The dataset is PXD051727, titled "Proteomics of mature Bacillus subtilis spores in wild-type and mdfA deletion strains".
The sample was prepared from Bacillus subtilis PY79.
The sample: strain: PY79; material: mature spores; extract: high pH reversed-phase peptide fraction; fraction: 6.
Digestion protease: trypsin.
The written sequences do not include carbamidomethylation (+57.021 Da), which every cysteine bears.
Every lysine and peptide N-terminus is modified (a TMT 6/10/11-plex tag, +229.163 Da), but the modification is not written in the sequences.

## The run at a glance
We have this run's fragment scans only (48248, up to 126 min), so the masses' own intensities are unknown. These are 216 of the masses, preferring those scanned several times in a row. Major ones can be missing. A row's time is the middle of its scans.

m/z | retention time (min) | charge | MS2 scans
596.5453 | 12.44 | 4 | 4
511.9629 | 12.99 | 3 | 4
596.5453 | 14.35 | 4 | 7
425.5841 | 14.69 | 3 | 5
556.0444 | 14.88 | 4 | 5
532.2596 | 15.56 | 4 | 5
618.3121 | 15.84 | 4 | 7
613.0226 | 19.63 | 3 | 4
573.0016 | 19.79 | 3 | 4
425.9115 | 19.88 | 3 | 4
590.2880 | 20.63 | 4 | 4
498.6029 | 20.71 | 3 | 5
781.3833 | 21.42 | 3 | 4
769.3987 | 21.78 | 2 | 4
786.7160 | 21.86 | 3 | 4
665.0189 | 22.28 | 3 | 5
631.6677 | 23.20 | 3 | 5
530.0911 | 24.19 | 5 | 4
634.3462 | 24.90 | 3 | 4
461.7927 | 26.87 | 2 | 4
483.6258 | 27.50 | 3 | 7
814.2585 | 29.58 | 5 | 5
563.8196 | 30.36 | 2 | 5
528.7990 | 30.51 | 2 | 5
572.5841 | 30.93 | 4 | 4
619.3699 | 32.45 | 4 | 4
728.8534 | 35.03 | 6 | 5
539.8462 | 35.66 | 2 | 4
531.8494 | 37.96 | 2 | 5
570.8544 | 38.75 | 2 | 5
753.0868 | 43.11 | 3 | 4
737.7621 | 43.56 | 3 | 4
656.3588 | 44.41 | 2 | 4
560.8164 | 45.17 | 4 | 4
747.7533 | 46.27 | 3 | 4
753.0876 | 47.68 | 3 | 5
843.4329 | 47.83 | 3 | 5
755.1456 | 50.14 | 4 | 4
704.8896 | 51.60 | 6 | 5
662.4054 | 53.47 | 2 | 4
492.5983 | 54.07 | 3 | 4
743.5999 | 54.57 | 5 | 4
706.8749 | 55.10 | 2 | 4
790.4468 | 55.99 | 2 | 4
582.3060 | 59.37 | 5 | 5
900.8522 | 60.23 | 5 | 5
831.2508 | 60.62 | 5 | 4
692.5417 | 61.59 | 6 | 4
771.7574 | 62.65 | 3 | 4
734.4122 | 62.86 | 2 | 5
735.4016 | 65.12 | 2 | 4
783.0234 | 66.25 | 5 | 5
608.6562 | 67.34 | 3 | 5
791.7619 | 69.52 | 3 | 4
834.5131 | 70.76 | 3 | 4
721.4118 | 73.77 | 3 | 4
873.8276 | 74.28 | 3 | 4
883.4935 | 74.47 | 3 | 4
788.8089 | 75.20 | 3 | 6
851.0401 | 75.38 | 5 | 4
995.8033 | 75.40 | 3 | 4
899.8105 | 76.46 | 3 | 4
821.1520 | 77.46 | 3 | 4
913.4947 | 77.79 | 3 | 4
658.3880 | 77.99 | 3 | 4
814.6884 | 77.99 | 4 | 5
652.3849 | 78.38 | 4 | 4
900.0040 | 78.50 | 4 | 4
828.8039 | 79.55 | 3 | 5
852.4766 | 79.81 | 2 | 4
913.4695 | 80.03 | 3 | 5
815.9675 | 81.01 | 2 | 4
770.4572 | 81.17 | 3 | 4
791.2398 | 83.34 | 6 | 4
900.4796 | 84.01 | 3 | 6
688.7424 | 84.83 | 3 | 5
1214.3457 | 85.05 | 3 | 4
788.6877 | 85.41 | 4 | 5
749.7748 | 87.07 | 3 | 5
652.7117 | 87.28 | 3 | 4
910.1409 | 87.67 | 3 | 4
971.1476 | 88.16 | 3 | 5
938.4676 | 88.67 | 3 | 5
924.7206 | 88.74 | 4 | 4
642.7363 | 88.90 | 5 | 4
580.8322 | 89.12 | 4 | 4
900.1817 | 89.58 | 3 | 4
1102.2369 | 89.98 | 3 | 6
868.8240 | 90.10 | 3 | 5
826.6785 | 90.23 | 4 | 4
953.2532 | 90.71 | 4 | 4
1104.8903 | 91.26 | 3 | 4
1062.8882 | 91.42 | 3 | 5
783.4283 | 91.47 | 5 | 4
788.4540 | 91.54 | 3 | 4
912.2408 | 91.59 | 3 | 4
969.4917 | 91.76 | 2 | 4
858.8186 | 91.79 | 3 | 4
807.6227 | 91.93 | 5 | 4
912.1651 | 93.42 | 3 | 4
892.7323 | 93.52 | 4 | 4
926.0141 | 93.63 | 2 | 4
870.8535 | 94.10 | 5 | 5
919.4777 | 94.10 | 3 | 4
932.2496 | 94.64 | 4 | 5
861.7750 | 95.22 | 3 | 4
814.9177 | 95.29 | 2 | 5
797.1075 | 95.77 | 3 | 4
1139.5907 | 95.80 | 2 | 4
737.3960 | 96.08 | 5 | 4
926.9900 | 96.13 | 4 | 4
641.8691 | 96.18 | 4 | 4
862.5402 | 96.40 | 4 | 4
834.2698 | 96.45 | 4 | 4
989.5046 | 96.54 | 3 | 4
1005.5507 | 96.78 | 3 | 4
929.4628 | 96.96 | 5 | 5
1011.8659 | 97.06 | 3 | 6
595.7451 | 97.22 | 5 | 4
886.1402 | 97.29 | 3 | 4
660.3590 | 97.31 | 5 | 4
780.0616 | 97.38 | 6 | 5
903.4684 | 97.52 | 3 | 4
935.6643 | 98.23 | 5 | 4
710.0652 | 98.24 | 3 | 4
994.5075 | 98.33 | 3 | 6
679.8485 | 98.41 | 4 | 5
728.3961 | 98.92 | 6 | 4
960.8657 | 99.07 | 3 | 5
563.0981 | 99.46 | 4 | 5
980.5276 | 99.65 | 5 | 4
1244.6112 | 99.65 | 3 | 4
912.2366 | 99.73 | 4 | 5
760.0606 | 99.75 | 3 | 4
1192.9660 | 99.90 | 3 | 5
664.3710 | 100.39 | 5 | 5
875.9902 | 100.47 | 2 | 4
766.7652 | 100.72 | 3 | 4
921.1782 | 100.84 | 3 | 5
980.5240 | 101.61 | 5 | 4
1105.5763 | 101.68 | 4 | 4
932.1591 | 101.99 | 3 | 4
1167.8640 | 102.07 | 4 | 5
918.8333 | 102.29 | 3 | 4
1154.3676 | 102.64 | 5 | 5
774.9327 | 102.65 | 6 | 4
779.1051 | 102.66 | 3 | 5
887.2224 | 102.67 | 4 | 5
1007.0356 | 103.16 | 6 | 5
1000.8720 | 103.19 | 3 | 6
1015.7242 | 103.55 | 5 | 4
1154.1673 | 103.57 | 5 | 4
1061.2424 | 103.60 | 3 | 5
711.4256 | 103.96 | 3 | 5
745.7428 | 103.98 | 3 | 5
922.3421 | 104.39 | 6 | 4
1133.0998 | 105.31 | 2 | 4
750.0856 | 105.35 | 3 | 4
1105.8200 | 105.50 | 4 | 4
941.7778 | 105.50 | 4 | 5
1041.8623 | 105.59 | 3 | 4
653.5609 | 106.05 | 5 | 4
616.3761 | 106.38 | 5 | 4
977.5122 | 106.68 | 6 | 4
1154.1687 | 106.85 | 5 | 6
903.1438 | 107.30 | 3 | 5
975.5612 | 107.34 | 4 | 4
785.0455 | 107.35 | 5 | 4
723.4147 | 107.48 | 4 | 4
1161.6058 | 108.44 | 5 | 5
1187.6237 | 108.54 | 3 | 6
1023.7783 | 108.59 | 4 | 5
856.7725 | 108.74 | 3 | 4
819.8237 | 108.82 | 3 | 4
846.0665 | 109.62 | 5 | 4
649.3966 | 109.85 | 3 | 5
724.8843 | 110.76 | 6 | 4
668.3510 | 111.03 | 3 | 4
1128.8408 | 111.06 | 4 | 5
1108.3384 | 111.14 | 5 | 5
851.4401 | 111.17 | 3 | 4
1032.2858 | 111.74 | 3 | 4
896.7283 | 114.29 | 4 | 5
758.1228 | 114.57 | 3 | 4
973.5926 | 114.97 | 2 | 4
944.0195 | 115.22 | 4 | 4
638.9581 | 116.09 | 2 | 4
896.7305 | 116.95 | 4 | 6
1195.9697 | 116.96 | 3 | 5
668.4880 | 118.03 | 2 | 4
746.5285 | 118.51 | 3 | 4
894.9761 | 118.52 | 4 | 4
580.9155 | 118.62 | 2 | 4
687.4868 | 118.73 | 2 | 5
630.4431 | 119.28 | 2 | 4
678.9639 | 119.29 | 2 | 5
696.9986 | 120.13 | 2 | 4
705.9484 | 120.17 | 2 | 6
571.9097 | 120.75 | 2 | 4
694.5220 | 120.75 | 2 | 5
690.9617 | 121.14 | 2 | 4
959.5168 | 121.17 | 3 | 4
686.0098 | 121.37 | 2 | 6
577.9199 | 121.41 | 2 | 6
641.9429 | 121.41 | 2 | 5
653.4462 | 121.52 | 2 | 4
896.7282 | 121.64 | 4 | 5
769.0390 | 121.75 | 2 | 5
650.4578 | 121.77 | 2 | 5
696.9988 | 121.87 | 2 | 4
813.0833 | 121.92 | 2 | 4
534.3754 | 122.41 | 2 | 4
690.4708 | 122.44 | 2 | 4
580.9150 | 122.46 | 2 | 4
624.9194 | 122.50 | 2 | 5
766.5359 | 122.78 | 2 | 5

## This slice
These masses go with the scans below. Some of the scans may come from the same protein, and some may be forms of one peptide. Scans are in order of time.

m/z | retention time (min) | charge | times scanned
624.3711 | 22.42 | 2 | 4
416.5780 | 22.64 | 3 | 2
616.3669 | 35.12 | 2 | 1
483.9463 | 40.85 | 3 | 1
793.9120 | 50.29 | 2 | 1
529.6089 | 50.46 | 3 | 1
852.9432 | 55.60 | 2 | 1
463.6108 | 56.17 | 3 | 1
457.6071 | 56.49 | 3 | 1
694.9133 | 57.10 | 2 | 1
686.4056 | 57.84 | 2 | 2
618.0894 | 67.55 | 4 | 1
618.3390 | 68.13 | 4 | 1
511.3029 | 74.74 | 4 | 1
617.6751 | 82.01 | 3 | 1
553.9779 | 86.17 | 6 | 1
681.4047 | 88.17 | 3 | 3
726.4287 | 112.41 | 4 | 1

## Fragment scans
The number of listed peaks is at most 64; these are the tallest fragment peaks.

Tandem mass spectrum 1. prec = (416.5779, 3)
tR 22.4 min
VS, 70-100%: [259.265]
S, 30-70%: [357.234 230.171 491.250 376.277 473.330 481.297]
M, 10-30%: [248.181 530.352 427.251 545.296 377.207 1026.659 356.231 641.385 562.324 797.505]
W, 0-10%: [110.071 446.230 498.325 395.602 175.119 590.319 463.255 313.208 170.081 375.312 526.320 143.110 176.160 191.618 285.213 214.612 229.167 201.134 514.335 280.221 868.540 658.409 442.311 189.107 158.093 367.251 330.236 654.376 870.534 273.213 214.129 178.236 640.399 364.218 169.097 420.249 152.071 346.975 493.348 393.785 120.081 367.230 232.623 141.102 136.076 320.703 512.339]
Identified fragments: intact tag 230.171; y1+ 376.277; b1+ 377.207; b2-CH4SO+ 427.251; a2+ 463.255; y2+ 473.330; b2+ 491.250; y3-H2O+ 512.339; b3-CH4SO+ 526.320; y3+ 530.352; a3+ 562.324; b3+ 590.319; y4-H2O+ 640.399; y4-NH3+ 641.385; b4-CH4SO+ 654.376; y4+ 658.409
Proposed peptide: M(ox)NVQGPK
Confidence: 99%
Source protein: Uncharacterized zinc protease YmfH (ymfH, O31766)

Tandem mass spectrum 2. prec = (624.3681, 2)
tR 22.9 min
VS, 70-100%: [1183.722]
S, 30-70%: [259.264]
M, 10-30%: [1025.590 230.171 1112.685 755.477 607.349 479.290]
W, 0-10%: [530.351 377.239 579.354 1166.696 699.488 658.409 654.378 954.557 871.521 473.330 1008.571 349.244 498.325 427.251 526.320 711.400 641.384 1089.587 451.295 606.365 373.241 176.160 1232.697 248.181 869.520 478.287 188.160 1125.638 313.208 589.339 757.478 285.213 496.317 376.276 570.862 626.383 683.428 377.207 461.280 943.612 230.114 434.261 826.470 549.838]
Same neutral mass as scan 1, in a different charge state. Recurring here: scan 1's b1+, y1+, y2+, y3+ and y4+.
Identified fragments: intact tag 230.171; y1+ 376.276; b1+ 377.207; b2-CH4SO+ 427.251; y2+ 473.330; b3-CH4SO+ 526.320; y3+ 530.351; y4-NH3+ 641.384; b4-CH4SO+ 654.378; y4+ 658.409; b5-CH4SO+ 711.400; y5+ 757.478; y6+ 871.521
Proposed peptide: M(ox)NVQGPK
Confidence: 90%
Source protein: Uncharacterized zinc protease YmfH (ymfH, O31766)

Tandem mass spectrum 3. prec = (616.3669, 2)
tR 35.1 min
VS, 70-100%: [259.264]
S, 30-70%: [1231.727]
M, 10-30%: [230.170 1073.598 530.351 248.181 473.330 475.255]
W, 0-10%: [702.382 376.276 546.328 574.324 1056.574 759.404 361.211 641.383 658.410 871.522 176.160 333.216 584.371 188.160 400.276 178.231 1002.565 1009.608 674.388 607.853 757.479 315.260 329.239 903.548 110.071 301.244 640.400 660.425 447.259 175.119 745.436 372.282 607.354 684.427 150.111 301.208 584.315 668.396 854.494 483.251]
Relative to scan 1, this peptide measures about 15.99 Da lighter. Shared peaks include scan 1's y1+, y2+, y3+ and y4+. Shifted by that mass: scan 1's b1+ to 361.211, b2+ to 475.255, b3+ to 574.324.
Identified fragments: intact tag 230.170; a1+ 333.216; b1+ 361.211; y1+ 376.276; a2+ 447.259; y2+ 473.330; b2+ 475.255; y3+ 530.351; a3+ 546.328; b3+ 574.324; precursor-NH3++ 607.853; y4-H2O+ 640.400; y4-NH3+ 641.383; y4+ 658.410; a4+ 674.388; b4+ 702.382; y5+ 757.479; b5+ 759.404; y6-NH3+ 854.494; y6+ 871.522; precursor+ 1231.727
Proposed peptide: MNVQGPK
Confidence: 99%
Source protein: Uncharacterized zinc protease YmfH (ymfH, O31766)

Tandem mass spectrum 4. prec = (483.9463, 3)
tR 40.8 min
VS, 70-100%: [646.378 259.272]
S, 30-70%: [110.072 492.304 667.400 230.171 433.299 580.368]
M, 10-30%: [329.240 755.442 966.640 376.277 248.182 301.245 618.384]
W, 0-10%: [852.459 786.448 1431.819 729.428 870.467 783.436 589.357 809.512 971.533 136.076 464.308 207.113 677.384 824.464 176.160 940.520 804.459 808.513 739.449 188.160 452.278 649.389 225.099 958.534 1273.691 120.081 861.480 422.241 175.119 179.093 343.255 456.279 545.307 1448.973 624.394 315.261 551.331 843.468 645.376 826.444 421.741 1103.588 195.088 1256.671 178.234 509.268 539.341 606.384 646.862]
Identified fragments: immonium H 110.072; immonium F 120.081; immonium Y 136.076; GH internal 195.088; HS internal 225.099; intact tag 230.171; a1+ 301.245; b1+ 329.240; y1+ 376.277; y6-H2O++ 422.241; y2+ 433.299; a2+ 464.308; b2+ 492.304; b7++ 509.268; y3+ 580.368; b3+ 589.357; a4+ 618.384; b4+ 646.378; y4-H2O+ 649.389; y4+ 667.400; a5+ 755.442; b5+ 783.436; y5-H2O+ 786.448; y5+ 804.459; y6-H2O+ 843.468; b6-H2O+ 852.459; y6+ 861.480; b6+ 870.467; y7-H2O+ 940.520; y7+ 958.534; y8-H2O+ 1103.588
Proposed peptide: VYPGHSFGK
Confidence: 99%
Source protein: Probable polyketide biosynthesis zinc-dependent hydrolase PksB (pksB, O34769)

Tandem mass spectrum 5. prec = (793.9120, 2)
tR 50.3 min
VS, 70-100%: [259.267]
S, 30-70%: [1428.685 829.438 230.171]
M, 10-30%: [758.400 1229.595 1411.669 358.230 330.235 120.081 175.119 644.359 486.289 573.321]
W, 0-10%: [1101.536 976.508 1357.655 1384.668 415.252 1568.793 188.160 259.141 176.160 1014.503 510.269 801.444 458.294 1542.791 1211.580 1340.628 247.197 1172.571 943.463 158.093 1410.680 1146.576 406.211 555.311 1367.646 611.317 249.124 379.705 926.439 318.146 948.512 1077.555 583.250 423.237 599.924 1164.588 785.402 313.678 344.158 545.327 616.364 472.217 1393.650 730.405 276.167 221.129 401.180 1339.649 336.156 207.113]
Identified fragments: immonium F 120.081; y1-NH3+ 158.093; y1+ 175.119; FT-CO internal 221.129; intact tag 230.171; FT internal 249.124; y2-NH3+ 259.141; y2+ 276.167; FTS-H2O internal 318.146; a1+ 330.235; FTS internal 336.156; ASAN internal 344.158; b1+ 358.230; y3-NH3+ 406.211; b2+ 415.252; y3+ 423.237; a3+ 458.294; b3+ 486.289; y4+ 510.269; a4+ 545.327; b4-H2O+ 555.311; b4+ 573.321; y5+ 611.317; a5+ 616.364; b5+ 644.359; a6+ 730.405; b6+ 758.400; precursor-NH3++ 785.402; a7+ 801.444; b7+ 829.438; y8-NH3+ 926.439; y8+ 943.463; a8+ 948.512; b8+ 976.508; y9+ 1014.503; b9+ 1077.555; y10+ 1101.536; b10-H2O+ 1146.576; b10+ 1164.588; y11+ 1172.571; y12-H2O+ 1211.580; y12+ 1229.595
Proposed peptide: QGASANAFTSFTR
Confidence: 99%
Source protein: Uncharacterized zinc protease YmfH (ymfH, O31766)

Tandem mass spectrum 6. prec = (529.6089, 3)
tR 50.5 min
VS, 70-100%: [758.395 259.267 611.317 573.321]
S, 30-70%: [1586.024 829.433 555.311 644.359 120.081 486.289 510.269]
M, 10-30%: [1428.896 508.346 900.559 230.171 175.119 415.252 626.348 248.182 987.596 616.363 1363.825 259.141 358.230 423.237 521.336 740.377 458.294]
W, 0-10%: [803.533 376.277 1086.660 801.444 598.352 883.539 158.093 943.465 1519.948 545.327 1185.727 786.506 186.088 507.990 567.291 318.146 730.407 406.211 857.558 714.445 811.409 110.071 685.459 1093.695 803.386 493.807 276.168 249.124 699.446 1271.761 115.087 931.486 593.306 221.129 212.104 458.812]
The same neutral mass as scan 5, at another charge and at about the same time. The peaks in common include that scan's b6+, b7+, y1+, y2+, y3+, y4+, y5+ and y8+.
Identified fragments: immonium F 120.081; y1-NH3+ 158.093; y1+ 175.119; AN internal 186.088; FT-CO internal 221.129; intact tag 230.171; FT internal 249.124; y2-NH3+ 259.141; y2+ 276.168; b1+ 358.230; y3-NH3+ 406.211; b2+ 415.252; y3+ 423.237; a3+ 458.294; b3+ 486.289; y4+ 510.269; a4+ 545.327; b4-H2O+ 555.311; b4+ 573.321; y5-H2O+ 593.306; y5+ 611.317; a5+ 616.363; b5-H2O+ 626.348; b5+ 644.359; a6+ 730.407; b6+ 758.395; a7+ 801.444; y7-H2O+ 811.409; b7+ 829.433; y8+ 943.465
Proposed peptide: QGASANAFTSFTR
Confidence: 99%
Source protein: Uncharacterized zinc protease YmfH (ymfH, O31766)

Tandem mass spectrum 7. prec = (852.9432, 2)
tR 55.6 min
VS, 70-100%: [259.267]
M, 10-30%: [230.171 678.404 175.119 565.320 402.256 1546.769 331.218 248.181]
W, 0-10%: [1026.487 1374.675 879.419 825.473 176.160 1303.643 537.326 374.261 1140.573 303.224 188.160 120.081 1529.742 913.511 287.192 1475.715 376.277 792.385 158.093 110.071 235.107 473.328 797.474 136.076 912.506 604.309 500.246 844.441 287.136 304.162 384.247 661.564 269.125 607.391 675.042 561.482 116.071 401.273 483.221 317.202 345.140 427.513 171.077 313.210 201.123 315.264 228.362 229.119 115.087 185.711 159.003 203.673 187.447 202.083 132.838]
Identified fragments: immonium F 120.081; immonium Y 136.076; y1-NH3+ 158.093; y1+ 175.119; intact tag 230.171; y2-NH3+ 287.136; a1+ 303.224; y2+ 304.162; b1+ 331.218; a2+ 374.261; b2-H2O+ 384.247; b2+ 402.256; y4-NH3+ 500.246; a3+ 537.326; b3+ 565.320; y5+ 604.309; b4+ 678.404; y7+ 792.385; a5+ 797.474; b5+ 825.473; y8+ 879.419; b6+ 912.506; b6+ isotope 913.511; y9+ 1026.487
Proposed peptide: TAYLFSSTSNVER via the M+1 peak
Confidence: 99%
Source protein: Uncharacterized zinc protease YmfH (ymfH, O31766)

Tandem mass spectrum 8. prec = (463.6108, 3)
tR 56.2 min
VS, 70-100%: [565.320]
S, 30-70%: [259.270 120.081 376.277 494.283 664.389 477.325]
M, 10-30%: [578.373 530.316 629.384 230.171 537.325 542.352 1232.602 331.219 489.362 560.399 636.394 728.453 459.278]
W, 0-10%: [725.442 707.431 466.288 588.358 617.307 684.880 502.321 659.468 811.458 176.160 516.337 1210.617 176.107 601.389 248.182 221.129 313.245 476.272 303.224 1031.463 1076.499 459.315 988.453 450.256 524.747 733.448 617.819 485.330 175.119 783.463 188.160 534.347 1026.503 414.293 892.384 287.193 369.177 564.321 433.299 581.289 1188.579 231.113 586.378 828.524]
Identified fragments: immonium F 120.081; intact tag 230.171; a1+ 303.224; b1+ 331.219; y1+ 376.277; y2-H2O+ 459.315; a2+ 466.288; b2-H2O+ 476.272; y2+ 477.325; b2+ 494.283; a3+ 537.325; b3+ 565.320; y3+ 578.373; a4+ 636.394; b4+ 664.389; y4-H2O+ 707.431; y4+ 725.442; a5+ 783.463; b5+ 811.458
Proposed peptide: TYAVFTTK
Confidence: 99%
Source protein: Uncharacterized zinc protease YmfH (ymfH, O31766)
Probably co-isolated: TQAVVVAIK (3+, m/z 462.97): b2+ 459.278; y2+ 489.362; b3+ 530.316; y3+ 560.399; b4+ 629.384; y4+ 659.468; b5+ 728.453

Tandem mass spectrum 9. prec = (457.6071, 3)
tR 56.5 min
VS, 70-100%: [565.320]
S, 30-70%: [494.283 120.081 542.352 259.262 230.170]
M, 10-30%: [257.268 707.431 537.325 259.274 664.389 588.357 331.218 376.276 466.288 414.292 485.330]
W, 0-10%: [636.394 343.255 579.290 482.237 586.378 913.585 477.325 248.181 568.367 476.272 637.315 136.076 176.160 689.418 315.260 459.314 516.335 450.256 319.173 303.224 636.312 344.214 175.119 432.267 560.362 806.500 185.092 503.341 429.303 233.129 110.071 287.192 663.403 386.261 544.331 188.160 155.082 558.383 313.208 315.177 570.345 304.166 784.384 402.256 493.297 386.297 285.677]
Compared with scan 8, this peptide measures about 18.01 Da lighter. Recurring here: that scan's b1+, b2+, b3+, b4+, y1+ and y2+. Shifted by that mass: that scan's y3+ to 560.362, y4+ to 707.431.
Identified fragments: immonium F 120.081; immonium Y 136.076; T(-h2o)T internal 185.092; intact tag 230.170; a1+ 303.224; b1+ 331.218; y1+ 376.276; y2-H2O+ 459.314; a2+ 466.288; b2-H2O+ 476.272; y2+ 477.325; b2+ 494.283; a3+ 537.325; y3-H2O+ 542.352; y3+ 560.362; b3+ 565.320; a4+ 636.394; b4+ 664.389; y4-H2O+ 689.418; y4+ 707.431; y5+ 806.500
Proposed peptide: TYAVFT(-h2o)TK
Confidence: 75%
Competing matches: TYAVFTT(-h2o)K (confidence 10%)
Source protein: Uncharacterized zinc protease YmfH (ymfH, O31766)

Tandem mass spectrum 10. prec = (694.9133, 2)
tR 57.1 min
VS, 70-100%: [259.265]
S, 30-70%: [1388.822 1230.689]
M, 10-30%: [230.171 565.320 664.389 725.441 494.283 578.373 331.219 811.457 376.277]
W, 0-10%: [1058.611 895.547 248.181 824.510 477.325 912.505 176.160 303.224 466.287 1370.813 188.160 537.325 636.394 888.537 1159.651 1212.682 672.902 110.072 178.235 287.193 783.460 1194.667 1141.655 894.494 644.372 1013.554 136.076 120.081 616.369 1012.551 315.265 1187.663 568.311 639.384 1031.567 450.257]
The same neutral mass as scan 8, in a different charge state. The peaks in common include scan 8's b2+, b3+, b4+, b5+, y1+, y2+, y3+ and y4+.
Identified fragments: immonium F 120.081; immonium Y 136.076; intact tag 230.171; a1+ 303.224; b1+ 331.219; y1+ 376.277; a2+ 466.287; y2+ 477.325; b2+ 494.283; a3+ 537.325; b3+ 565.320; y3+ 578.373; a4+ 636.394; b4+ 664.389; y4+ 725.441; a5+ 783.460; b5+ 811.457; y5+ 824.510; b6-H2O+ 894.494; y6+ 895.547; b6+ 912.505; b7+ 1013.554; y7+ 1058.611; precursor+ 1388.822
Proposed peptide: TYAVFTTK
Confidence: 99%
Source protein: Uncharacterized zinc protease YmfH (ymfH, O31766)

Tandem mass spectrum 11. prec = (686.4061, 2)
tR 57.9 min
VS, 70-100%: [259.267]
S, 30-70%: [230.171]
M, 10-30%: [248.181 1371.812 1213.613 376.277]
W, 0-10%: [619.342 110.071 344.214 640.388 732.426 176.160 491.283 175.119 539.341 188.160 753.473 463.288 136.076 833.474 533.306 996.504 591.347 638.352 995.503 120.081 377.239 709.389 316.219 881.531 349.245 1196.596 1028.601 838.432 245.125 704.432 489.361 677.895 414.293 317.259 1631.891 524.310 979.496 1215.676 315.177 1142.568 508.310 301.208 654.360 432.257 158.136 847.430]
Identified fragments: immonium F 120.081; immonium Y 136.076; intact tag 230.171; a1+ 316.219; b1+ 344.214; y1+ 376.277; y4++ 377.239; a2+ 463.288; b2+ 491.283; y2+ 539.341; a3+ 591.347; b3+ 619.342; y3+ 640.388; precursor-NH3++ 677.895; a4+ 704.432; b4+ 732.426; y4+ 753.473; b5+ 833.474; y5+ 881.531; y6+ 1028.601; precursor+ 1371.812
Proposed peptide: NFQLTYK
Confidence: 99%
Source protein: Sigma-w pathway protein YsdB (ysdB, P94520)

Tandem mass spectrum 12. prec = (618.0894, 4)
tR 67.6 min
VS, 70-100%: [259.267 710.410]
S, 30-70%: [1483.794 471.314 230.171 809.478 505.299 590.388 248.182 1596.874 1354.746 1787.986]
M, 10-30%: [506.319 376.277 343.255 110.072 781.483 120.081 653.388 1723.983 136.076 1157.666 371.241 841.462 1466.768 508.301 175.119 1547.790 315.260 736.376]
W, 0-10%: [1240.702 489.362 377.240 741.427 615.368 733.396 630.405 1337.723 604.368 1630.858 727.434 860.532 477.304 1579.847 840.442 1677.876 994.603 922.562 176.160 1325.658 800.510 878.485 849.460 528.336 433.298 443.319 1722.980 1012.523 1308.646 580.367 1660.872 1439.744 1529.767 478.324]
Identified fragments: immonium H 110.072; immonium F 120.081; immonium Y 136.076; y1+ 175.119; intact tag 230.171; a1+ 315.260; b1+ 343.255; y3+ 371.241; a2+ 478.324; b2+ 506.319; y4+ 508.301; b3+ 653.388; b4+ 710.410; a5+ 781.483; b5+ 809.478; b6+ 922.562; y6+ 994.603; y7+ 1157.666; y8-CH4SO+ 1240.702; y9-CH4SO+ 1354.746; y10-CH4SO+ 1483.794; y10-H2O+ 1529.767; y10+ 1547.790; y11-CH4SO+ 1596.874; y11+ 1660.872
Proposed peptide: LYFGVIENM(ox)YKEHPVR
Confidence: 99%
Source protein: Uncharacterized zinc protease YmfH (ymfH, O31766)

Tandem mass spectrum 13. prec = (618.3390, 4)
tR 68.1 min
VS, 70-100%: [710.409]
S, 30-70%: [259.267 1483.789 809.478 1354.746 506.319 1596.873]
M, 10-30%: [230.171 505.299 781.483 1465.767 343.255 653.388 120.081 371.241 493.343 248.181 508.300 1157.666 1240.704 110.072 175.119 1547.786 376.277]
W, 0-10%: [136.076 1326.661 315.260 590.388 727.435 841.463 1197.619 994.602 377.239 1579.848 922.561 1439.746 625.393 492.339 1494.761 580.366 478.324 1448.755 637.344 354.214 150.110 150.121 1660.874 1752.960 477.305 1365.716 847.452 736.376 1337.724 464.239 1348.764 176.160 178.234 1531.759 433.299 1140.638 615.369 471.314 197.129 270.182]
Identified fragments: immonium H 110.072; immonium F 120.081; immonium Y 136.076; y1+ 175.119; PV internal 197.129; intact tag 230.171; GVI internal 270.182; a1+ 315.260; b1+ 343.255; y3-NH3+ 354.214; y3+ 371.241; a2+ 478.324; b2+ 506.319; y4+ 508.300; a3+ 625.393; y5+ 637.344; b3+ 653.388; b4+ 710.409; a5+ 781.483; b5+ 809.478; b6+ 922.561; y6+ 994.602; y7-NH3+ 1140.638; y7+ 1157.666; y8-CH4SO+ 1240.704; y9-CH4SO+ 1354.746; y10-CH4SO+ 1483.789; y10+ 1547.786; y11-CH4SO+ 1596.873; y11+ 1660.874; y13-CH4SO+ 1752.960
Proposed peptide: LYFGVIENM(ox)YKEHPVR via the M+1 peak
Confidence: 99%
Source protein: Uncharacterized zinc protease YmfH (ymfH, O31766)

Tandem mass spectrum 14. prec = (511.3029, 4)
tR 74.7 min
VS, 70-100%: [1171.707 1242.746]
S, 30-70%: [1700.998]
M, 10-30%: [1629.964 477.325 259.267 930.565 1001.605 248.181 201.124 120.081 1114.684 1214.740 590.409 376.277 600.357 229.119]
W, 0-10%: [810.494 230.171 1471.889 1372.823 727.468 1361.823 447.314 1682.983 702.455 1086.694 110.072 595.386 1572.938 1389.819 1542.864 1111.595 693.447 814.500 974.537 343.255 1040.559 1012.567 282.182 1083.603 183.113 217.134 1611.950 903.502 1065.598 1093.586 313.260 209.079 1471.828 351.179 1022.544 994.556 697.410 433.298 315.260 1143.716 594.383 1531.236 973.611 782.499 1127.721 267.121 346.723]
Identified fragments: immonium H 110.072; intact tag 230.171; a1+ 315.260; b1+ 343.255; y1+ 376.277; y2+ 477.325; y3+ 590.409; y4+ 727.468; y5+ 814.500; y12+ 1471.828
Proposed peptide: IDIAGTVESISHITK
Confidence: 99%
Source protein: Uncharacterized zinc protease YmfH (ymfH, O31766)

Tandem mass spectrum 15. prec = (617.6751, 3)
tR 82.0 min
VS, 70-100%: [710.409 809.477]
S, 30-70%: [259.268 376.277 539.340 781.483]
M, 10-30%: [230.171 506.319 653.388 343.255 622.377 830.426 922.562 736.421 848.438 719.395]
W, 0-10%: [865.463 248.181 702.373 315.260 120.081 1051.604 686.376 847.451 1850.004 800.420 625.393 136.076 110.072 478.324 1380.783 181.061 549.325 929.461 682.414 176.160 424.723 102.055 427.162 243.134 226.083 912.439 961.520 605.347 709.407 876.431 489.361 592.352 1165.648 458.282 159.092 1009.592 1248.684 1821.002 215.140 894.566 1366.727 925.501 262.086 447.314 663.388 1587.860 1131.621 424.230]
Relative to scan 12, this peptide measures about 618.33 Da lighter. Shared peaks include scan 12's b1+, b2+, b3+, b4+, b5+ and b6+. Moved by the same mass: that scan's y6+ to 376.277 (y1+ here), y7+ to 539.340 (y2+ here), y10+ to 929.461 (y5+ here).
Identified fragments: immonium E 102.055; immonium F 120.081; immonium Y 136.076; IE-CO internal 215.140; intact tag 230.171; IE internal 243.134; NM(ox) internal 262.086; a1+ 315.260; b1+ 343.255; y1+ 376.277; a2+ 478.324; b2+ 506.319; y2+ 539.340; y3-CH4SO+ 622.377; a3+ 625.393; b3+ 653.388; a4+ 682.414; y3+ 686.376; b4+ 710.409; y4-CH4SO+ 736.421; a5+ 781.483; y4+ 800.420; b5+ 809.477; y5-CH4SO+ 865.463; a6+ 894.566; y5-NH3+ 912.439; b6+ 922.562; y5+ 929.461; b7+ 1051.604; b8+ 1165.648; b9-CH4SO+ 1248.684
Proposed peptide: LYFGVIENM(ox)YK
Confidence: 99%
Source protein: Uncharacterized zinc protease YmfH (ymfH, O31766)

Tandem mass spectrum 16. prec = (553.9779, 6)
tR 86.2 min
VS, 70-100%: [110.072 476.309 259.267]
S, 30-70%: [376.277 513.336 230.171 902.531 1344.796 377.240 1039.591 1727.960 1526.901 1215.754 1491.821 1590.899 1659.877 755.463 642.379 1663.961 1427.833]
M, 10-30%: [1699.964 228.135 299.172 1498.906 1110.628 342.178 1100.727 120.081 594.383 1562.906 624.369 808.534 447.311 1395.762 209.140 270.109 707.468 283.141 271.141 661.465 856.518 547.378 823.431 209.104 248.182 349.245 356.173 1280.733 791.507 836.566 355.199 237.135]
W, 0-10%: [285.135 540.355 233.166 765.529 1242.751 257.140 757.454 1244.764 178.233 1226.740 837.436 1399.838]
Identified fragments: immonium H 110.072; immonium F 120.081; AH internal 209.104; VH-CO internal 209.140; intact tag 230.171; VH internal 237.135; HF-CO internal 257.140; PDG internal 270.109; HF internal 285.135; a1+ 349.245; AHF internal 356.173; y1+ 376.277; b1+ 377.240; b2+ 476.309; y2+ 513.336; y3-H2O+ 624.369; y3+ 642.379; y4+ 755.463; y5+ 902.531; y6+ 1039.591; b6+ 1100.727; y7+ 1110.628; b7+ 1215.754; y9+ 1280.733; b8+ 1344.796; y10+ 1395.762; b9-CH4SO+ 1427.833; b9+ 1491.821; b10-CH4SO+ 1526.901; a10+ 1562.906; b10+ 1590.899; b11-CH4SO+ 1663.961; a11+ 1699.964; b11+ 1727.960
Proposed peptide: FVPLGKN(deam)EM(ox)VHVPDGIAHFLEHK
Confidence: 98%
Source protein: Uncharacterized zinc protease YmfH (ymfH, O31766)

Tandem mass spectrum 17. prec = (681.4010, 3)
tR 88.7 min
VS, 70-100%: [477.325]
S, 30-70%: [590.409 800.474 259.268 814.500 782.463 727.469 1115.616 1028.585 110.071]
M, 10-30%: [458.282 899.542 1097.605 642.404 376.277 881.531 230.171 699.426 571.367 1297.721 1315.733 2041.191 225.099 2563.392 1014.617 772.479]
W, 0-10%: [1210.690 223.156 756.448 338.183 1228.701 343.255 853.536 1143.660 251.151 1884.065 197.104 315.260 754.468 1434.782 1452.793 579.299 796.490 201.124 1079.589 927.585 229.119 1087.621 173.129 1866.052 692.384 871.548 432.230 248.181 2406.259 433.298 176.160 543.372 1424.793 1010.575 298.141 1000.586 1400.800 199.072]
The same neutral mass as scan 14, in a different charge state, but 14 min later. Recurring here: that scan's b1+, y1+, y2+, y3+, y4+ and y5+.
Identified fragments: immonium H 110.071; TV-CO internal 173.129; SH-CO internal 197.104; TV internal 201.124; HI-CO internal 223.156; SH internal 225.099; DI internal 229.119; intact tag 230.171; HI internal 251.151; a1+ 315.260; ISH internal 338.183; b1+ 343.255; y1+ 376.277; b2+ 458.282; y2+ 477.325; a3+ 543.372; b3+ 571.367; y3+ 590.409; b4+ 642.404; y11-NH3++ 692.384; b5+ 699.426; y4+ 727.469; a6+ 772.479; b6-H2O+ 782.463; y5-H2O+ 796.490; b6+ 800.474; y5+ 814.500; a7+ 871.548; b7-H2O+ 881.531; b7+ 899.542; y6+ 927.585; a8+ 1000.586; b8-H2O+ 1010.575; y7+ 1014.617; b8+ 1028.585; a9+ 1087.621; b9-H2O+ 1097.605; b9+ 1115.616; y8+ 1143.660; b10-H2O+ 1210.690; b10+ 1228.701; b11-H2O+ 1297.721; b11+ 1315.733; y11+ 1400.800; a12+ 1424.793; b12-H2O+ 1434.782; b12+ 1452.793
Proposed peptide: IDIAGTVESISHITK
Confidence: 99%
Source protein: Uncharacterized zinc protease YmfH (ymfH, O31766)

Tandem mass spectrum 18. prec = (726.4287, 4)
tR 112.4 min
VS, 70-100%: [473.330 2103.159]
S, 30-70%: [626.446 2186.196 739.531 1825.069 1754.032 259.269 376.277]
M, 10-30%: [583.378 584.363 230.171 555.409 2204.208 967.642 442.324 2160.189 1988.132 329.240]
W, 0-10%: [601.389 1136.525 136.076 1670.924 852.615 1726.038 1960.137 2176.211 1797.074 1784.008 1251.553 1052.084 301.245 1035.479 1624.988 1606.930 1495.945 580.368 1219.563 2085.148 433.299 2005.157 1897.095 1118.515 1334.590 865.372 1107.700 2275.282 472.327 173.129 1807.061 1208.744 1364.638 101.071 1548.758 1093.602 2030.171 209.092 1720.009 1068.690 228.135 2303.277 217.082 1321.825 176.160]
Identified fragments: intact tag 230.171; y1+ 376.277; y2+ 433.299; y3+ 580.368; b6+ 1208.744; b7+ 1321.825; b10-CH4SO+ 1606.930; b10+ 1670.924; b11-CH4SO+ 1720.009; b11+ 1784.008; b12+ 1897.095
Proposed peptide: ELLKHELSM(ox)N(deam)LLLEALFGK
Confidence: 85%
Source protein: Uncharacterized zinc protease YmfH (ymfH, O31766)

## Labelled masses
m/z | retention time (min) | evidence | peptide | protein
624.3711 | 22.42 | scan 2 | M(ox)NVQGPK | ymfH
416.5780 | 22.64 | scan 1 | M(ox)NVQGPK | ymfH
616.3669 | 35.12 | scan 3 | MNVQGPK | ymfH
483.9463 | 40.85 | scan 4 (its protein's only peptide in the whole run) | VYPGHSFGK | pksB (rests on one peptide)
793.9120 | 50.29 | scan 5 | QGASANAFTSFTR | ymfH
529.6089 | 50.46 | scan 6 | QGASANAFTSFTR | ymfH
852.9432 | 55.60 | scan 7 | TAYLFSSTSNVER via the M+1 peak | ymfH
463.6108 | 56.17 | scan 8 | TYAVFTTK | ymfH
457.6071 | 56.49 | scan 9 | TYAVFT(-h2o)TK (site uncertain) | ymfH
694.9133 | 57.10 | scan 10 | TYAVFTTK | ymfH
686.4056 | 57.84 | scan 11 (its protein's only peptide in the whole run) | NFQLTYK | ysdB (rests on one peptide)
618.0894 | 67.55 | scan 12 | LYFGVIENM(ox)YKEHPVR | ymfH
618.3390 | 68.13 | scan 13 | LYFGVIENM(ox)YKEHPVR via the M+1 peak | ymfH
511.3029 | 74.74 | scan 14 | IDIAGTVESISHITK | ymfH
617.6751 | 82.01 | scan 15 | LYFGVIENM(ox)YK | ymfH
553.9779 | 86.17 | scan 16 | FVPLGKN(deam)EM(ox)VHVPDGIAHFLEHK | ymfH
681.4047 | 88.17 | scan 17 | IDIAGTVESISHITK | ymfH
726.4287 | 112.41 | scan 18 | ELLKHELSM(ox)N(deam)LLLEALFGK | ymfH

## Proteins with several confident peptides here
- Scans 1, 2, 3, 5, 6, 7, 8, 9, 10, 12, 13, 14, 15, 16, 17 and 18: 9 peptides of Uncharacterized zinc protease YmfH (ymfH, O31766). These scans cover residues 36-43, 51-73, 89-114, 155-185, 253-259 and 275-293 of its 428 residues.